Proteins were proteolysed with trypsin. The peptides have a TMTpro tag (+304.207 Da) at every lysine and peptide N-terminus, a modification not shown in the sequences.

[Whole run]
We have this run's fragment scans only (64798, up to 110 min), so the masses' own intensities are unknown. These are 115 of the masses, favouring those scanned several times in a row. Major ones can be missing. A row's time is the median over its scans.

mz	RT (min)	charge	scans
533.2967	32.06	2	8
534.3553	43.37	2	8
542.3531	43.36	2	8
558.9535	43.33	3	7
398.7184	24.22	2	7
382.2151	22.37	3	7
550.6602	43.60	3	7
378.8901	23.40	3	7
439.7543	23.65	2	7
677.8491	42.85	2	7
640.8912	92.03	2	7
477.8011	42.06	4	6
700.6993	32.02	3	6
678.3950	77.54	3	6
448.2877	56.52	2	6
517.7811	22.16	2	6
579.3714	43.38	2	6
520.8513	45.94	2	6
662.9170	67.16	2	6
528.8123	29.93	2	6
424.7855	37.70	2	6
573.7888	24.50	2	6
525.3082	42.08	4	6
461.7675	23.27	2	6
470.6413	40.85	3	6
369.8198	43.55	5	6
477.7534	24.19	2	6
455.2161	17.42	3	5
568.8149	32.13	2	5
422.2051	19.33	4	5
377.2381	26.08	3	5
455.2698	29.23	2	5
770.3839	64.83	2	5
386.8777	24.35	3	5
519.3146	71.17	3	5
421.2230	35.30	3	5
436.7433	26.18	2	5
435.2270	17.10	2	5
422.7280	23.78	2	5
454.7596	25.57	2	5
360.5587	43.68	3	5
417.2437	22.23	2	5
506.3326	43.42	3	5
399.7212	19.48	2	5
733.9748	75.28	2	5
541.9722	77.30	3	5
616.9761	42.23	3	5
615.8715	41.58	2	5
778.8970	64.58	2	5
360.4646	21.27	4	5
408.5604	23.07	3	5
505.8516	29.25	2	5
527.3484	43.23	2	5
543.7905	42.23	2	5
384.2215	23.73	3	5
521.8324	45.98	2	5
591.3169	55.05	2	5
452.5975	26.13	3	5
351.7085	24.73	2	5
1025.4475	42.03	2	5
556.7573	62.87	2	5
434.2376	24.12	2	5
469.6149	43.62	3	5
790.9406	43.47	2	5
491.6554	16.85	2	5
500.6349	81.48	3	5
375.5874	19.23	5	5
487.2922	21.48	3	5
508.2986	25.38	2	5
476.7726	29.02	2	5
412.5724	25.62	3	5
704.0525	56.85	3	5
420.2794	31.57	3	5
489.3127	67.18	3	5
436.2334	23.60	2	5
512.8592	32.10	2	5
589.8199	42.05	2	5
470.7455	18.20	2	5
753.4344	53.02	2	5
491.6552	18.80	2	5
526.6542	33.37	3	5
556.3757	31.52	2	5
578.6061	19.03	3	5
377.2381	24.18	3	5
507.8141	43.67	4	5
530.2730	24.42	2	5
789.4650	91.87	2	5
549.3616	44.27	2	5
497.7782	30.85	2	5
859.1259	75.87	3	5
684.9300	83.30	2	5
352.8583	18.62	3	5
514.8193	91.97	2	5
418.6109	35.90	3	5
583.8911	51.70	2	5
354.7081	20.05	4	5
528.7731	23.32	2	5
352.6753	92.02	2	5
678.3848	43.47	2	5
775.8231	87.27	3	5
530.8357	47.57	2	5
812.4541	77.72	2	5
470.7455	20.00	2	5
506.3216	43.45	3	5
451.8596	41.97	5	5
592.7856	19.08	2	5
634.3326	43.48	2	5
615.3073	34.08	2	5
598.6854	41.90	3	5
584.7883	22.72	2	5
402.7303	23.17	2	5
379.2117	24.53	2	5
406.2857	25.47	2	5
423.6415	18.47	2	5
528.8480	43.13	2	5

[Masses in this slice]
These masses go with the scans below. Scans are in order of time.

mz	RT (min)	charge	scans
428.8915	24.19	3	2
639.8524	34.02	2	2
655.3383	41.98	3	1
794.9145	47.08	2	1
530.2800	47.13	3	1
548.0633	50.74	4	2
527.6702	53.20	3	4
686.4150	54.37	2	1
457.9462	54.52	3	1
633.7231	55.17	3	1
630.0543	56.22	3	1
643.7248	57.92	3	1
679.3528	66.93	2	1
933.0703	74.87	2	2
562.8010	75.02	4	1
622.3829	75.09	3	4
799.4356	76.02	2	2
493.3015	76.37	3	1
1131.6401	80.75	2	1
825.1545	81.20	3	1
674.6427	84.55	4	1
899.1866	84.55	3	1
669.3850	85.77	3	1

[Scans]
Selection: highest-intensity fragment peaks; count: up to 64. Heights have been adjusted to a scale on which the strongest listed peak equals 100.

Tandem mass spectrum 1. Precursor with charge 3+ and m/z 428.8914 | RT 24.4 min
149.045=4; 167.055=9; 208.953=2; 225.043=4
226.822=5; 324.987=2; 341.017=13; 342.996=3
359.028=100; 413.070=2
Peak labels: -
Peptide: not identified

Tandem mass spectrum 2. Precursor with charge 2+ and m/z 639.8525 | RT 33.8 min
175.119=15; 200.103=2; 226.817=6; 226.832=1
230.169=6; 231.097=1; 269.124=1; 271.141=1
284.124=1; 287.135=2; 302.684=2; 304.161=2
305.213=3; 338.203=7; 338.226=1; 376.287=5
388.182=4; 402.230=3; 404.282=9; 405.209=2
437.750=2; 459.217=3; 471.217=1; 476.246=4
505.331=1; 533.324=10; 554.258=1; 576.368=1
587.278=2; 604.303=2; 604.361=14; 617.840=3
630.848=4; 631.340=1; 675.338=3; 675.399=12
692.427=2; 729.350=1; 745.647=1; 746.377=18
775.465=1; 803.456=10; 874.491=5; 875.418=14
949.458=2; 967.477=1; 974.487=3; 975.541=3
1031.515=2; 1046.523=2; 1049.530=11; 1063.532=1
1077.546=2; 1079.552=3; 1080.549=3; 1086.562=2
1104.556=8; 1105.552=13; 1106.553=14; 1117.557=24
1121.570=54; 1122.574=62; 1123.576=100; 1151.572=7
Peak labels: [(175.119, "y1"), (271.141, "AAQ internal"), (287.135, "y2-NH3"), (304.161, "y2"), (305.213, "intact tag"), (376.287, "a1"), (388.182, "y3-NH3"), (404.282, "b1"), (405.209, "y3"), (459.217, "y4-NH3"), (476.246, "y4"), (505.331, "a2"), (533.324, "b2"), (576.368, "a3"), (587.278, "y5-NH3"), (604.303, "y5"), (604.361, "b3"), (630.848, "precursor-H2O^2"), (631.340, "precursor-NH3^2"), (675.338, "y6"), (675.399, "b4"), (729.350, "y7-NH3"), (746.377, "y7"), (775.465, "a5"), (803.456, "b5"), (874.491, "b6"), (875.418, "y8"), (975.541, "b7")]
Peptide: VEAAQATER
Conf.: 99%

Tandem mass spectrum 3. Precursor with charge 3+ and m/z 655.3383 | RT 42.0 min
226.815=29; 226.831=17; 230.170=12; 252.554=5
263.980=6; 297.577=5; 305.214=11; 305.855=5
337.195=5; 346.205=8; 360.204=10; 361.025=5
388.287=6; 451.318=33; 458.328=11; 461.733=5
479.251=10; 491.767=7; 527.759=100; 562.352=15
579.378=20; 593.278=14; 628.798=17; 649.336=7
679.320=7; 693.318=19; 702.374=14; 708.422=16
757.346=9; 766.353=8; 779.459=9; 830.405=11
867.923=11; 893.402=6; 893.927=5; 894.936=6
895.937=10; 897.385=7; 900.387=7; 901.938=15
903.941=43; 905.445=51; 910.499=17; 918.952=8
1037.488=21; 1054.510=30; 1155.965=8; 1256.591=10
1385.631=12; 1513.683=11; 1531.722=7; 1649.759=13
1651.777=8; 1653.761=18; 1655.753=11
Peak labels: [(305.214, "intact tag"), (346.205, "y3-NH3^2"), (360.204, "b3^2"), (451.318, "y1"), (461.733, "b5-NH3^2"), (527.759, "b6^2"), (562.352, "y2-NH3"), (579.378, "y2"), (593.278, "b7^2"), (628.798, "b8^2"), (649.336, "precursor-H2O^3"), (679.320, "y9-NH3^2"), (693.318, "b9^2"), (702.374, "b3-NH3"), (708.422, "y3"), (757.346, "b10^2"), (779.459, "y4"), (910.499, "y5"), (1037.488, "b6-NH3"), (1054.510, "b6"), (1256.591, "b8"), (1385.631, "b9"), (1513.683, "b10")]
Peptide: REEYGDMAEQK
Conf.: 99%

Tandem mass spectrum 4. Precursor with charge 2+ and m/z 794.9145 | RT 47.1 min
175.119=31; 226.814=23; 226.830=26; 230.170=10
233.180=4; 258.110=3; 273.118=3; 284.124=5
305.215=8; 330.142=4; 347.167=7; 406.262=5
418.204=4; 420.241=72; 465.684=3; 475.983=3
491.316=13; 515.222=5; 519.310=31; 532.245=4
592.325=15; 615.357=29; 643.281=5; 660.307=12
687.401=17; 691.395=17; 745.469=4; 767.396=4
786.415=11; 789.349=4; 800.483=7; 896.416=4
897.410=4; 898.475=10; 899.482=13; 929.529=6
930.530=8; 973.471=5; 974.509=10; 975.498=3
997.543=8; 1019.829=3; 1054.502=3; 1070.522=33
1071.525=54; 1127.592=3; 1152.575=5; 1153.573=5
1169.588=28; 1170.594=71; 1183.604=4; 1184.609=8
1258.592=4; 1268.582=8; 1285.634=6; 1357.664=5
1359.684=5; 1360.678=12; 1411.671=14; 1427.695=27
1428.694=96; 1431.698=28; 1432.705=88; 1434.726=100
Peak labels: [(175.119, "y1"), (273.118, "y2-NH3"), (305.215, "intact tag"), (330.142, "y3-NH3"), (347.167, "y3"), (418.204, "y4"), (420.241, "b1"), (491.316, "a2"), (515.222, "y5-NH3"), (519.310, "b2"), (532.245, "y5"), (643.281, "y6-NH3"), (660.307, "y6"), (687.401, "b4"), (789.349, "y7"), (800.483, "b5"), (929.529, "b6"), (973.471, "y9"), (1070.522, "y10"), (1169.588, "y11")]
Peptide: DVPAIEQNAGDR
Conf.: 99%
Likely also present: TGEVPADVAAQAR (2+, m/z 794.93): b3 592.325, y6 615.357, b4 691.395, y9 898.475, b7 974.509, y10 997.543, y12 1183.604

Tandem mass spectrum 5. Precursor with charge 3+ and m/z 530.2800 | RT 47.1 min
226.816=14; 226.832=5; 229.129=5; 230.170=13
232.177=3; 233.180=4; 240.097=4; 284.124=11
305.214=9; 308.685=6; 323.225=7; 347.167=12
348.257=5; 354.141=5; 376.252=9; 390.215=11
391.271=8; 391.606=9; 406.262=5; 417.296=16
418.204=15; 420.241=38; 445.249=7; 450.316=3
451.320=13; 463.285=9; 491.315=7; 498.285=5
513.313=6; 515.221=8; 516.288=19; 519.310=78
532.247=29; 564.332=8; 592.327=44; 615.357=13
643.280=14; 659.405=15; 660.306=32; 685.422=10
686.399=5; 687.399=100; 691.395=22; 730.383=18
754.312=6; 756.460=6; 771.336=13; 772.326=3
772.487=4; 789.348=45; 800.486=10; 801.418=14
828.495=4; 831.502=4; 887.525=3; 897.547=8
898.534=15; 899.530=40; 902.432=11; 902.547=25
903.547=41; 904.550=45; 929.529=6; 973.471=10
The same neutral mass as scan 4, at another charge and at about the same time. The peaks in common include scan 4's b5, b6, y3, y4, y5, y6, y7 and y9.
Peak labels: [(305.214, "intact tag"), (347.167, "y3"), (418.204, "y4"), (420.241, "b1"), (491.315, "a2"), (515.221, "y5-NH3"), (519.310, "b2"), (532.247, "y5"), (643.280, "y6-NH3"), (659.405, "a4"), (660.306, "y6"), (687.399, "b4"), (771.336, "y7-H2O"), (772.326, "y7-NH3"), (772.487, "a5"), (789.348, "y7"), (800.486, "b5"), (902.432, "y8"), (929.529, "b6"), (973.471, "y9")]
Peptide: DVPAIEQNAGDR
Conf.: 99%
Likely also present: TGEVPADVAAQAR (3+, m/z 530.29): y4 445.249, b2 463.285, y5 516.288, b3 592.327, y6 615.357, b4 691.395, y7 730.383, y8 801.418

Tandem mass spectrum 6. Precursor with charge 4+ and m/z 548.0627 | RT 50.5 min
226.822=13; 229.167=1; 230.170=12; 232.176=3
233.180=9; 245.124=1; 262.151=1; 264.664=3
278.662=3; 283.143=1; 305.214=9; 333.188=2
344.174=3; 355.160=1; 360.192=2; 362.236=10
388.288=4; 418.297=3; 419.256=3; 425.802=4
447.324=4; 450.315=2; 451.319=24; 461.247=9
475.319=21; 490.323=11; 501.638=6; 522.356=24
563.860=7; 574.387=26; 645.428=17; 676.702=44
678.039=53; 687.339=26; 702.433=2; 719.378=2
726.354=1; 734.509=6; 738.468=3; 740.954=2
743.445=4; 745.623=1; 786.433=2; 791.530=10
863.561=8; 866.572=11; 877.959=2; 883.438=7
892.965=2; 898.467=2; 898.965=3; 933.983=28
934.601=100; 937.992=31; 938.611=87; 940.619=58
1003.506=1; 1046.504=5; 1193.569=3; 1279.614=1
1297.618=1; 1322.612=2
Peak labels: [(245.124, "y2-NH3"), (262.151, "y2"), (305.214, "intact tag"), (333.188, "y3"), (344.174, "y6^2"), (418.297, "b1"), (425.802, "b2^2"), (461.247, "y4"), (490.323, "b3^2"), (501.638, "b7^3"), (563.860, "b4^2"), (687.339, "y6"), (743.445, "b7-NH3^2"), (877.959, "y12-NH3^2"), (883.438, "y8-NH3"), (1046.504, "y9-NH3"), (1193.569, "y10-NH3"), (1322.612, "y11-NH3")]
Peptide: IKEFYGRPEQASR
Conf.: 90%

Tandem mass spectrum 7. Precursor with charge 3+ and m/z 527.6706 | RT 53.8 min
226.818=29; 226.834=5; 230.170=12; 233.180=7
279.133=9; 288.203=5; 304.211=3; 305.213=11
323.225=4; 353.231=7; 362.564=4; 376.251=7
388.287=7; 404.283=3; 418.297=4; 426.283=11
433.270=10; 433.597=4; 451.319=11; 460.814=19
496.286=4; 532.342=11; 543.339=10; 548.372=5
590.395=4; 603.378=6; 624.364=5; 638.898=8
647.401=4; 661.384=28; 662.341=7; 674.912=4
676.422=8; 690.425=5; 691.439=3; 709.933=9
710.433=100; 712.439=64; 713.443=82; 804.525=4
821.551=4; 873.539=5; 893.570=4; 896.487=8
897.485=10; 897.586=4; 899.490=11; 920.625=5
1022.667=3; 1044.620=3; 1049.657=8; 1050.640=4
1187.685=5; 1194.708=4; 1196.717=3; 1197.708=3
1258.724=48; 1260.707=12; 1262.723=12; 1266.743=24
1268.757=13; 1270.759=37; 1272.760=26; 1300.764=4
Peak labels: [(304.211, "y2^2"), (305.213, "intact tag"), (376.251, "b1"), (433.270, "b2"), (460.814, "y5^2"), (532.342, "b3"), (590.395, "y2-NH3"), (603.378, "y8^2"), (661.384, "b4"), (691.439, "y3-NH3"), (804.525, "y4-NH3"), (821.551, "y4"), (873.539, "b6"), (920.625, "y5"), (1049.657, "y6")]
Peptide: AGVEVLTKR
Conf.: 90%

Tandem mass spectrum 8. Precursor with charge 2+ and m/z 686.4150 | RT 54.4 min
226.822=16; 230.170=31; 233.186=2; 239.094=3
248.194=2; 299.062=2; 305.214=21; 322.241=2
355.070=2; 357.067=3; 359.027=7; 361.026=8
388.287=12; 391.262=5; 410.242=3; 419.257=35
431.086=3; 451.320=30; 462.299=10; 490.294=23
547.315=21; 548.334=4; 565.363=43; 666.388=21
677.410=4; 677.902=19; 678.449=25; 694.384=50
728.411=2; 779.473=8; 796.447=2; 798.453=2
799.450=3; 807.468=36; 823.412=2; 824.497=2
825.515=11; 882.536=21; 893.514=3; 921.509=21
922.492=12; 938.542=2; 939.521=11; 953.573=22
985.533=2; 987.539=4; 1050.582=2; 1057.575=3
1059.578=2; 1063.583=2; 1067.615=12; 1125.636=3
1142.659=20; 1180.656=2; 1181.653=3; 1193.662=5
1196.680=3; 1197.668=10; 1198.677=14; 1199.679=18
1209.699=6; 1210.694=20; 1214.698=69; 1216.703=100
Peak labels: [(305.214, "intact tag"), (391.262, "a1"), (419.257, "b1"), (451.320, "y1"), (462.299, "a2"), (490.294, "b2"), (547.315, "b3"), (548.334, "y2-NH3"), (565.363, "y2"), (666.388, "a4"), (677.410, "precursor-H2O^2"), (677.902, "precursor-NH3^2"), (678.449, "y3"), (694.384, "b4"), (779.473, "a5"), (807.468, "b5"), (825.515, "y4"), (882.536, "y5"), (893.514, "a6"), (921.509, "b6"), (953.573, "y6")]
Peptide: NAGFINK
Conf.: 99%

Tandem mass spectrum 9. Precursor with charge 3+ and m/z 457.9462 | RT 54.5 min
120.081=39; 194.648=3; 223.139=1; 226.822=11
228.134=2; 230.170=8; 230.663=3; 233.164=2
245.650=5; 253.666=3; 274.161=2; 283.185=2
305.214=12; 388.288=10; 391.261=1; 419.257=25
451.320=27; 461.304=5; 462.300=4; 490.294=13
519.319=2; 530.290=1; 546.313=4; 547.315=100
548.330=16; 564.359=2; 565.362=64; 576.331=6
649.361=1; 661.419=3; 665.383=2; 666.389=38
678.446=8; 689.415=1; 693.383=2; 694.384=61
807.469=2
Same neutral mass as scan 8, in a different charge state and at about the same time. Recurring here: that scan's b1, b2, b3, b4, b5, y1, y2 and y3.
Peak labels: [(120.081, "Imm-F"), (228.134, "IN internal"), (283.185, "y2^2"), (305.214, "intact tag"), (391.261, "a1"), (419.257, "b1"), (451.320, "y1"), (462.300, "a2"), (490.294, "b2"), (519.319, "a3"), (530.290, "b3-NH3"), (547.315, "b3"), (565.362, "y2"), (661.419, "y3-NH3"), (666.389, "a4"), (678.446, "y3"), (694.384, "b4"), (807.469, "b5")]
Peptide: NAGFINK
Conf.: 99%

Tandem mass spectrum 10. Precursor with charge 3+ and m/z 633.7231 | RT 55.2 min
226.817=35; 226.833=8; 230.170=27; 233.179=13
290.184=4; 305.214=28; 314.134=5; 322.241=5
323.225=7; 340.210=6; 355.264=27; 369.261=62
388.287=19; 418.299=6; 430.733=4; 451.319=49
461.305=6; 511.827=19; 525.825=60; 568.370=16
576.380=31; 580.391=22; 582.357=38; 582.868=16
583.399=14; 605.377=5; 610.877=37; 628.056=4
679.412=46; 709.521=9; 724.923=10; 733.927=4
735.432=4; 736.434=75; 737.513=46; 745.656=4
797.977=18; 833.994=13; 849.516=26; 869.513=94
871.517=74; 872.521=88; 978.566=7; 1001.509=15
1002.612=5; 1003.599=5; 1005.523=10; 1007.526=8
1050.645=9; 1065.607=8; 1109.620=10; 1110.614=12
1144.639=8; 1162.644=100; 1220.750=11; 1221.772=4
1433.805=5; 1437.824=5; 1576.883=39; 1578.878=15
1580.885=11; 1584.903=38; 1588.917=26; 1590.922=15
Peak labels: [(305.214, "intact tag"), (314.134, "PSE internal"), (340.210, "y3^2"), (369.261, "b1^2"), (451.319, "y1"), (461.305, "b3^2"), (525.825, "b4^2"), (582.357, "y2"), (610.877, "b6^2"), (679.412, "y3"), (709.521, "a1"), (724.923, "b8^2"), (736.434, "y4"), (737.513, "b1"), (849.516, "y5"), (978.566, "y6"), (1050.645, "b4"), (1144.639, "y8-H2O"), (1162.644, "y8"), (1220.750, "b6")]
Peptide: KPSELGPMK
Conf.: 99%

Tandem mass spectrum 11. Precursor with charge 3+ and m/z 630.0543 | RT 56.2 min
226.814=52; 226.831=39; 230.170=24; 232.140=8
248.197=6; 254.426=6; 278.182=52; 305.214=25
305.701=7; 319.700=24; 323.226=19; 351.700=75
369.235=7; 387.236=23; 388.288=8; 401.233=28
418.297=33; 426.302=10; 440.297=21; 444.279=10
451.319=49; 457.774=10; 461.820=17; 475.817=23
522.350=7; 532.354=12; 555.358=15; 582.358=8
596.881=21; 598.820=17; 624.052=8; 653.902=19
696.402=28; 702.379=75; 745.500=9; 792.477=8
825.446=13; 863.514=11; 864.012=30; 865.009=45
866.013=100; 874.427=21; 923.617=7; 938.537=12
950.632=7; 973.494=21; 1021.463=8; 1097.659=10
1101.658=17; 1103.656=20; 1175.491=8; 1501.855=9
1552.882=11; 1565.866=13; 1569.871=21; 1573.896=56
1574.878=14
Peak labels: [(305.214, "intact tag"), (440.297, "b3^2"), (451.319, "y1"), (475.817, "b4^2"), (532.354, "b5^2"), (582.358, "y2"), (596.881, "b6^2"), (624.052, "precursor-H2O^3"), (653.902, "b7^2"), (696.402, "y3"), (825.446, "y4"), (938.537, "y5"), (950.632, "b4")]
Peptide: KAAALENMK
Conf.: 99%

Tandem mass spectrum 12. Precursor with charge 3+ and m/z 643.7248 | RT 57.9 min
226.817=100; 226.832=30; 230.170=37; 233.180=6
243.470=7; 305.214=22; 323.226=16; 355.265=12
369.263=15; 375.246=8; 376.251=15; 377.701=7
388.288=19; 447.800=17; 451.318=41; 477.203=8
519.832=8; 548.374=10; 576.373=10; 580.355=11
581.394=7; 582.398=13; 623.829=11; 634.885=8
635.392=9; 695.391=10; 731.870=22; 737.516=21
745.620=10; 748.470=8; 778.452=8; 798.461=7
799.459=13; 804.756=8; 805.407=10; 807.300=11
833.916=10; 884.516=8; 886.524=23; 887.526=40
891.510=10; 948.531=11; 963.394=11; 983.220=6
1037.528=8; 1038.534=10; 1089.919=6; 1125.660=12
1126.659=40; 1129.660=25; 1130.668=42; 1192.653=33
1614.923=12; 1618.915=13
Peak labels: [(305.214, "intact tag"), (369.263, "b1^2"), (451.318, "y1"), (519.832, "b4^2"), (695.391, "y3"), (737.516, "b1"), (891.510, "y5"), (948.531, "y6"), (1192.653, "y8")]
Peptide: KPFGPVDEK
Conf.: 99%

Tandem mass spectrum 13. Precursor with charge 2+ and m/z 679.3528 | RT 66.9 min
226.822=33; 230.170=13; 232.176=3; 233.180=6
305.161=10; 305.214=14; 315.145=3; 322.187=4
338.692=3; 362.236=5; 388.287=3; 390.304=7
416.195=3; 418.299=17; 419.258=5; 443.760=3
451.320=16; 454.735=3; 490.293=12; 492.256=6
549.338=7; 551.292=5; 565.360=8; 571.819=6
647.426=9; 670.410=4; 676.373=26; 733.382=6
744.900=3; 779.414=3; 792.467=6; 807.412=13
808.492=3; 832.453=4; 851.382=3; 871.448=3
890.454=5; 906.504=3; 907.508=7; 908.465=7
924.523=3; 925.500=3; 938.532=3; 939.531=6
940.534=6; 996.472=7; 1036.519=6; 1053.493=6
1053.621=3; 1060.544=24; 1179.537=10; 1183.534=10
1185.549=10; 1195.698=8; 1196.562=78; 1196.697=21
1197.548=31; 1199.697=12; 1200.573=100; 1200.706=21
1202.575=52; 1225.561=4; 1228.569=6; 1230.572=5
Peak labels: [(305.161, "y2-NH3"), (305.214, "intact tag"), (322.187, "y2"), (362.236, "b1"), (419.258, "b2"), (490.293, "b3"), (551.292, "y4"), (676.373, "b4"), (779.414, "a5"), (807.412, "b5"), (851.382, "y6-NH3"), (890.454, "b6-H2O"), (908.465, "b6"), (996.472, "y8"), (1036.519, "b7")]
Peptide: GGAWMTQFR
Conf.: 90%

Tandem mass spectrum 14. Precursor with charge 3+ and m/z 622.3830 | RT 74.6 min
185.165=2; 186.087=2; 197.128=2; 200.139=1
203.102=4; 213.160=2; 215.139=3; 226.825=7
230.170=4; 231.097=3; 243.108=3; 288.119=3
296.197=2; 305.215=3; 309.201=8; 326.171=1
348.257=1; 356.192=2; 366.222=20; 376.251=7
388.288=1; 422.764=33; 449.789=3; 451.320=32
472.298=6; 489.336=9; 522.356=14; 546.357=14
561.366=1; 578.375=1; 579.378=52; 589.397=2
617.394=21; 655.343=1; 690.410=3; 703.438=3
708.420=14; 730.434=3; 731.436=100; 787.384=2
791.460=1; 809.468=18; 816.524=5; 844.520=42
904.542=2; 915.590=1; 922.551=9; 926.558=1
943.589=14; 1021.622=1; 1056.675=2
Peak labels: [(185.165, "LV-CO internal"), (186.087, "AN internal"), (197.128, "LT-H2O internal"), (203.102, "TE-CO internal"), (213.160, "LV internal"), (215.139, "LT internal"), (231.097, "TE internal"), (243.108, "GAN internal"), (288.119, "TEG internal"), (305.215, "intact tag"), (348.257, "a1"), (356.192, "LGAN internal"), (376.251, "b1"), (451.320, "y1"), (489.336, "b2"), (522.356, "y2"), (546.357, "b3"), (561.366, "y3-H2O"), (579.378, "y3"), (589.397, "a4"), (617.394, "b4"), (690.410, "y4-H2O"), (703.438, "a5"), (708.420, "y4"), (731.436, "b5"), (791.460, "y5-H2O"), (809.468, "y5"), (816.524, "a6"), (844.520, "b6"), (904.542, "y6-H2O"), (915.590, "a7"), (922.551, "y6"), (926.558, "b7-NH3"), (943.589, "b7"), (1021.622, "y7"), (1056.675, "b8")]
Peptide: ALGANLVLTEGAK
Conf.: 99%

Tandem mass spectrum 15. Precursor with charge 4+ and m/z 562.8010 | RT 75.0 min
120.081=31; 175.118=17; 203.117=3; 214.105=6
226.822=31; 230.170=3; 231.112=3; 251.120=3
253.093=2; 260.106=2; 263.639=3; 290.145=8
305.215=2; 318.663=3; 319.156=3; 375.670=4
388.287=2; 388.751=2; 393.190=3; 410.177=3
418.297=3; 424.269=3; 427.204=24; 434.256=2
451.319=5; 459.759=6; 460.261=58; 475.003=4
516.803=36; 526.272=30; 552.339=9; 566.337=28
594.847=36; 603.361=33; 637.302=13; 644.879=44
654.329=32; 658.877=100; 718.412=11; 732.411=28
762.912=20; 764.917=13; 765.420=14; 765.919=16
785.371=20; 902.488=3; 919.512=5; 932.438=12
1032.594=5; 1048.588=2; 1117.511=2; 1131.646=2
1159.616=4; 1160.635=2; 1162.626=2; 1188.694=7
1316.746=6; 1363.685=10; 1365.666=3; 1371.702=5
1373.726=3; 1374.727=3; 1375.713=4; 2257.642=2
Peak labels: [(120.081, "Imm-F"), (175.118, "y1"), (214.105, "y3^2"), (253.093, "HD internal"), (260.106, "MQ internal"), (263.639, "y4^2"), (290.145, "y2"), (305.215, "intact tag"), (318.663, "y5-H2O^2"), (319.156, "y5-NH3^2"), (393.190, "y6^2"), (410.177, "y3-NH3"), (418.297, "b1"), (427.204, "y3"), (460.261, "b5^2"), (516.803, "b6^2"), (526.272, "y4"), (566.337, "b7^2"), (594.847, "b8^2"), (637.302, "y5-NH3"), (654.329, "y5"), (658.877, "b9^2"), (732.411, "b10^2"), (785.371, "y6"), (902.488, "b5-NH3"), (919.512, "b5"), (932.438, "y7"), (1032.594, "b6"), (1117.511, "y9"), (1188.694, "b8"), (1316.746, "b9")]
Peptide: LRTEDIVGQFMQVHDR
Conf.: 99%

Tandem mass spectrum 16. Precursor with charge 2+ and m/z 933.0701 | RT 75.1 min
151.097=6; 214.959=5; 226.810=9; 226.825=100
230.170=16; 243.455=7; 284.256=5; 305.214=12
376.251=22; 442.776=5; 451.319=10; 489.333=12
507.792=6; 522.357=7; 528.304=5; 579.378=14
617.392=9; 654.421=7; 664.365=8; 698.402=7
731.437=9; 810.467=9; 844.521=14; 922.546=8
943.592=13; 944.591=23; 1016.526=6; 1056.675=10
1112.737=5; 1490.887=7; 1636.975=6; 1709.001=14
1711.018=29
The same neutral mass as scan 14, in a different charge state. Shared peaks include that scan's b5, b6, b7, b8, y1, y2, y3 and y6.
Peak labels: [(305.214, "intact tag"), (376.251, "b1"), (451.319, "y1"), (489.333, "b2"), (522.357, "y2"), (579.378, "y3"), (617.392, "b4"), (731.437, "b5"), (844.521, "b6"), (922.546, "y6"), (943.592, "b7"), (1056.675, "b8")]
Peptide: ALGANLVLTEGAK
Conf.: 99%

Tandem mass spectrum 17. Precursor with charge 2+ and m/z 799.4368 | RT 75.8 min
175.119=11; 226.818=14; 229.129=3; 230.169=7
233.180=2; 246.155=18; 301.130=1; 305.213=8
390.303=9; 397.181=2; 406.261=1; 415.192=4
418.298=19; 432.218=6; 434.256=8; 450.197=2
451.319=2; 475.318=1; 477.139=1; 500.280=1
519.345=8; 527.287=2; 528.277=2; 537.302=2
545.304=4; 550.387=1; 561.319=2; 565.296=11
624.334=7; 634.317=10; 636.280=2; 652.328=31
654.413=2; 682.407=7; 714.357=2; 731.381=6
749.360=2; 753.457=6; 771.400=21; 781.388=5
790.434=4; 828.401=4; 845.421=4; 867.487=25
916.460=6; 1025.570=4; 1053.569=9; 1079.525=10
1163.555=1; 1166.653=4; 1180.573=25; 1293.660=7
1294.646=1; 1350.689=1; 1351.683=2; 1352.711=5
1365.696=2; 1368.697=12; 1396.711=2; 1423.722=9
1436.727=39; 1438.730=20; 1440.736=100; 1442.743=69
Peak labels: [(175.119, "y1"), (229.129, "y2-NH3"), (246.155, "y2"), (305.213, "intact tag"), (390.303, "a1"), (415.192, "y4-NH3"), (418.298, "b1"), (432.218, "y4"), (450.197, "TYAN internal"), (519.345, "b2"), (527.287, "y5-H2O"), (528.277, "y5-NH3"), (545.304, "y5"), (654.413, "a3"), (682.407, "b3"), (714.357, "y6-NH3"), (731.381, "y6"), (790.434, "precursor-H2O^2"), (828.401, "y7-NH3"), (845.421, "y7"), (867.487, "b5"), (916.460, "y8"), (1025.570, "a6"), (1053.569, "b6"), (1079.525, "y9"), (1163.555, "y10-NH3"), (1166.653, "b7"), (1180.573, "y10"), (1352.711, "b9")]
Peptide: LTYANWIGEAR
Conf.: 99%

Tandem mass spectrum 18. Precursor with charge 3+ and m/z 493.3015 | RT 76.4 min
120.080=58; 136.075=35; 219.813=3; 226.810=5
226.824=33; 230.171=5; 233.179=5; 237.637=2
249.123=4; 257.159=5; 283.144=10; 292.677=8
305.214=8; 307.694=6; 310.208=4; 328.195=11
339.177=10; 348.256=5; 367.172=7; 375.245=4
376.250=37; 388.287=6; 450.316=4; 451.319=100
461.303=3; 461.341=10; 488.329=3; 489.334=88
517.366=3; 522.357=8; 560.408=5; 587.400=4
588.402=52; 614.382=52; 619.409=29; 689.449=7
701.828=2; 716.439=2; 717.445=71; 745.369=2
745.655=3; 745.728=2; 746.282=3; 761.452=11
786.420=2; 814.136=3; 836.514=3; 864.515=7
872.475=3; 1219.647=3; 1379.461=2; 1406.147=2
Peak labels: [(120.080, "Imm-F"), (136.075, "Imm-Y"), (305.214, "intact tag"), (307.694, "y2^2"), (348.256, "a1"), (376.250, "b1"), (451.319, "y1"), (461.341, "a2"), (489.334, "b2"), (560.408, "a3"), (588.402, "b3"), (614.382, "y2"), (689.449, "a4"), (717.445, "b4"), (761.452, "y3"), (836.514, "a5"), (864.515, "b5"), (872.475, "y4-H2O")]
Peptide: ALVEFYK
Conf.: 98%

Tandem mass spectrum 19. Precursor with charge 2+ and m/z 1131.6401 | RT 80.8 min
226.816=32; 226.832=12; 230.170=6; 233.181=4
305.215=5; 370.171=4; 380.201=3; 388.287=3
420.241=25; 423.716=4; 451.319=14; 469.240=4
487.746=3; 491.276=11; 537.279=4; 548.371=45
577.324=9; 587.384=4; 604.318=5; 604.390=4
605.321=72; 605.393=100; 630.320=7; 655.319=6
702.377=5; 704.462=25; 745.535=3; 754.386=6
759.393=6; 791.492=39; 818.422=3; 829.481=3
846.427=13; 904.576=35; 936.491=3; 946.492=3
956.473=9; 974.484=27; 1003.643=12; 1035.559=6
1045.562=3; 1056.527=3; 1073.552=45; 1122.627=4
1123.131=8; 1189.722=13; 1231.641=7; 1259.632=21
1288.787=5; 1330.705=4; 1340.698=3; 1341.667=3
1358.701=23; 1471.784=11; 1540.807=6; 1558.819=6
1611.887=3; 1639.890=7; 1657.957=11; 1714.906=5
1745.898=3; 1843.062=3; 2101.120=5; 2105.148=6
Peak labels: [(305.215, "intact tag"), (370.171, "PGSQ internal"), (420.241, "b1"), (451.319, "y1"), (469.240, "PGSQV internal"), (491.276, "b2"), (548.371, "y2"), (577.324, "a3"), (587.384, "y3-H2O"), (605.321, "b3"), (605.393, "y3"), (655.319, "PGSQVW internal"), (702.377, "b4"), (704.462, "y4"), (759.393, "b5"), (791.492, "y5"), (829.481, "y13^2"), (846.427, "b6"), (904.576, "y6"), (946.492, "a7"), (956.473, "b7-H2O"), (974.484, "b7"), (1003.643, "y7"), (1045.562, "a8"), (1056.527, "b8-NH3"), (1073.552, "b8"), (1122.627, "precursor-H2O^2"), (1123.131, "precursor-NH3^2"), (1189.722, "y8"), (1231.641, "a9"), (1259.632, "b9"), (1288.787, "y9"), (1330.705, "a10"), (1340.698, "b10-H2O"), (1341.667, "b10-NH3"), (1358.701, "b10"), (1471.784, "b11"), (1540.807, "b12-H2O"), (1558.819, "b12"), (1657.957, "y13"), (1714.906, "b14")]
Peptide: DANPGSQVWVLSVGPK
Conf.: 99%

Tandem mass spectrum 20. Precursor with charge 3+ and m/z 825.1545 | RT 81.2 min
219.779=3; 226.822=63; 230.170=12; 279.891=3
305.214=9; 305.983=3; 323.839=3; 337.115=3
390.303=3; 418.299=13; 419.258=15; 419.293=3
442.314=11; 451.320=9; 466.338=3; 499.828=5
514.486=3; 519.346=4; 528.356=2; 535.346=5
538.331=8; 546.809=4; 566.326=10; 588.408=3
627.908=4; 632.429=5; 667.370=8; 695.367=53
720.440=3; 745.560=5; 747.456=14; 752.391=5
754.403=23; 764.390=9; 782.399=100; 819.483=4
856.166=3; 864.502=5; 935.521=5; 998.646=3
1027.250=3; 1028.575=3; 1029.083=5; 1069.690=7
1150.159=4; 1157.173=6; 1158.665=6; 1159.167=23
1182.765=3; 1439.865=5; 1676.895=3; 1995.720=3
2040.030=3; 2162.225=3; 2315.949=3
Peak labels: [(305.214, "intact tag"), (390.303, "a1"), (418.299, "b1"), (442.314, "y2^2"), (451.320, "y1"), (499.828, "y3^2"), (519.346, "b2"), (535.346, "y4^2"), (632.429, "b3"), (720.440, "y8^2"), (747.456, "b4"), (819.483, "precursor-NH3^3"), (935.521, "b6"), (998.646, "y3"), (1028.575, "y14^2"), (1029.083, "y14^2 13C"), (1069.690, "y4"), (1182.765, "y5"), (1439.865, "y8")]
Peptide: ITLN[Deamidated]MGVGEAIADKK
Conf.: 99%

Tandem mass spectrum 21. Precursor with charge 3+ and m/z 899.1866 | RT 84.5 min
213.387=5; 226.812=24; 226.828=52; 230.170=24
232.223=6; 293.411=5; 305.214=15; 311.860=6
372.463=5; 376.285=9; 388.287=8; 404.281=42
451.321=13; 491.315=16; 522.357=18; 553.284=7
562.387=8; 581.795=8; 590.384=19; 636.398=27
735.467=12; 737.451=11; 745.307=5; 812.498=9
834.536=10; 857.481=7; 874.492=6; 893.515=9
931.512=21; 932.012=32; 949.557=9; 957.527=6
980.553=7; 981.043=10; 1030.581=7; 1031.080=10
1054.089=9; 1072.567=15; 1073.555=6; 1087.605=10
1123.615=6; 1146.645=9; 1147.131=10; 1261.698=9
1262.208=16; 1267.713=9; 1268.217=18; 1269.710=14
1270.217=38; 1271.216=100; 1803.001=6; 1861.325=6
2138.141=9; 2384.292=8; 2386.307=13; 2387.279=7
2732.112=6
Peak labels: [(305.214, "intact tag"), (376.285, "a1"), (404.281, "b1"), (451.321, "y1"), (491.315, "b2"), (522.357, "y2"), (562.387, "a3"), (590.384, "b3"), (636.398, "y3"), (735.467, "y4"), (737.451, "b4"), (812.498, "y9^2"), (834.536, "y5"), (893.515, "precursor-NH3^3"), (931.512, "b11^2"), (932.012, "b11^2 13C"), (949.557, "y6"), (957.527, "b6"), (981.043, "b12^2"), (1030.581, "b13^2"), (1031.080, "b13^2 13C"), (1072.567, "b7"), (1087.605, "b14^2"), (1146.645, "y15^2")]
Peptide: VSVFGYDLEKDVVNAK
Conf.: 99%

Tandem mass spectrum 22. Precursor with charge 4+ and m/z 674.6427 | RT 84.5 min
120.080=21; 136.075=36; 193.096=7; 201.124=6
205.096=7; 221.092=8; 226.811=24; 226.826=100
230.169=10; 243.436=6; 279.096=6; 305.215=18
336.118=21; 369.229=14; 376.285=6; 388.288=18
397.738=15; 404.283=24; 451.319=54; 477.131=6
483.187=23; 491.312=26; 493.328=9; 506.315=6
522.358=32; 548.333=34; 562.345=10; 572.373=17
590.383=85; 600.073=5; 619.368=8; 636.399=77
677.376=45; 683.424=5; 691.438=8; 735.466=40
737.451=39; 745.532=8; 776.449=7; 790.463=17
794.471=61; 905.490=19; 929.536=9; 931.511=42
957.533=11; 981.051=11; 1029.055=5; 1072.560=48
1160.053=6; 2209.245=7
Same neutral mass as scan 21, at another charge and at about the same time. Recurring here: that scan's b6, b7, b11^2, b12^2, y1, y2, y3 and y4.
Peak labels: [(120.080, "Imm-F"), (136.075, "Imm-Y"), (193.096, "GY-CO internal"), (205.096, "FG internal"), (221.092, "GY internal"), (279.096, "YD internal"), (305.215, "intact tag"), (336.118, "GYD internal"), (376.285, "a1"), (404.283, "b1"), (451.319, "y1"), (483.187, "FGYD internal"), (491.312, "b2"), (522.358, "y2"), (548.333, "KD internal"), (572.373, "b3-H2O"), (590.383, "b3"), (619.368, "y3-NH3"), (636.399, "y3"), (677.376, "EKD internal"), (691.438, "y7^2"), (735.466, "y4"), (737.451, "b4"), (776.449, "EKDV internal"), (790.463, "DLEK internal"), (794.471, "b5"), (929.536, "a6"), (931.511, "b11^2"), (957.533, "b6"), (981.051, "b12^2"), (1072.560, "b7")]
Peptide: VSVFGYDLEKDVVNAK
Conf.: 99%

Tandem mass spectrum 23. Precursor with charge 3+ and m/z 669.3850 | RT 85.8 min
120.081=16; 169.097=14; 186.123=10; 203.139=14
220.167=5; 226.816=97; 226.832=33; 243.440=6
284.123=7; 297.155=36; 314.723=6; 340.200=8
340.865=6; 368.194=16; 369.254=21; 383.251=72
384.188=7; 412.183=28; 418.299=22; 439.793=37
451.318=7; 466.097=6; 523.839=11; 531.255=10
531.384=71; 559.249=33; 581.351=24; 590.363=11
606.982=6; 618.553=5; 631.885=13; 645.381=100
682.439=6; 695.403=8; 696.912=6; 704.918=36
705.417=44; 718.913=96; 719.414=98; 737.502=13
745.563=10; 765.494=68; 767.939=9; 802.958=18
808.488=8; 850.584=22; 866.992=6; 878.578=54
Peak labels: [(120.081, "Imm-F"), (169.097, "PA internal"), (203.139, "y2"), (284.123, "PAD internal"), (297.155, "PAQ internal"), (368.194, "PAQA internal"), (383.251, "b4^2"), (412.183, "PADQ internal"), (418.299, "b1"), (439.793, "b5^2"), (523.839, "b7^2"), (531.384, "b2"), (559.249, "PADQF internal"), (581.351, "b8^2"), (645.381, "b9^2"), (718.913, "b10^2"), (719.414, "b10^2 13C"), (737.502, "a4"), (765.494, "b4"), (802.958, "b12^2"), (850.584, "a5"), (866.992, "b13^2"), (878.578, "b5")]
Peptide: LLPHIPADQFPAQALA
Conf.: 99%

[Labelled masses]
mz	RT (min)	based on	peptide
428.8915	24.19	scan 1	not assigned
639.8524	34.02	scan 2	VEAAQATER
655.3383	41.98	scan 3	REEYGDMAEQK
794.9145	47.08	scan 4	DVPAIEQNAGDR
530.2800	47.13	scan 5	DVPAIEQNAGDR
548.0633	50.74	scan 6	IKEFYGRPEQASR
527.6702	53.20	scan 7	AGVEVLTKR
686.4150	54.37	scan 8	NAGFINK
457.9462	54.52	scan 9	NAGFINK
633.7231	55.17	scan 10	KPSELGPMK
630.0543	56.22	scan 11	KAAALENMK
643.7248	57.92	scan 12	KPFGPVDEK
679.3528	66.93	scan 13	GGAWMTQFR
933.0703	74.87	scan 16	ALGANLVLTEGAK
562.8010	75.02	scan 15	LRTEDIVGQFMQVHDR
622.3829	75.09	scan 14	ALGANLVLTEGAK
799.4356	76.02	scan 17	LTYANWIGEAR
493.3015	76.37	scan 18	ALVEFYK
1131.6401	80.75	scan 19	DANPGSQVWVLSVGPK
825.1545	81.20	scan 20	ITLN[Deamidated]MGVGEAIADKK
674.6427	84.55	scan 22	VSVFGYDLEKDVVNAK
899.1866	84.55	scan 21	VSVFGYDLEKDVVNAK
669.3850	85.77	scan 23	LLPHIPADQFPAQALA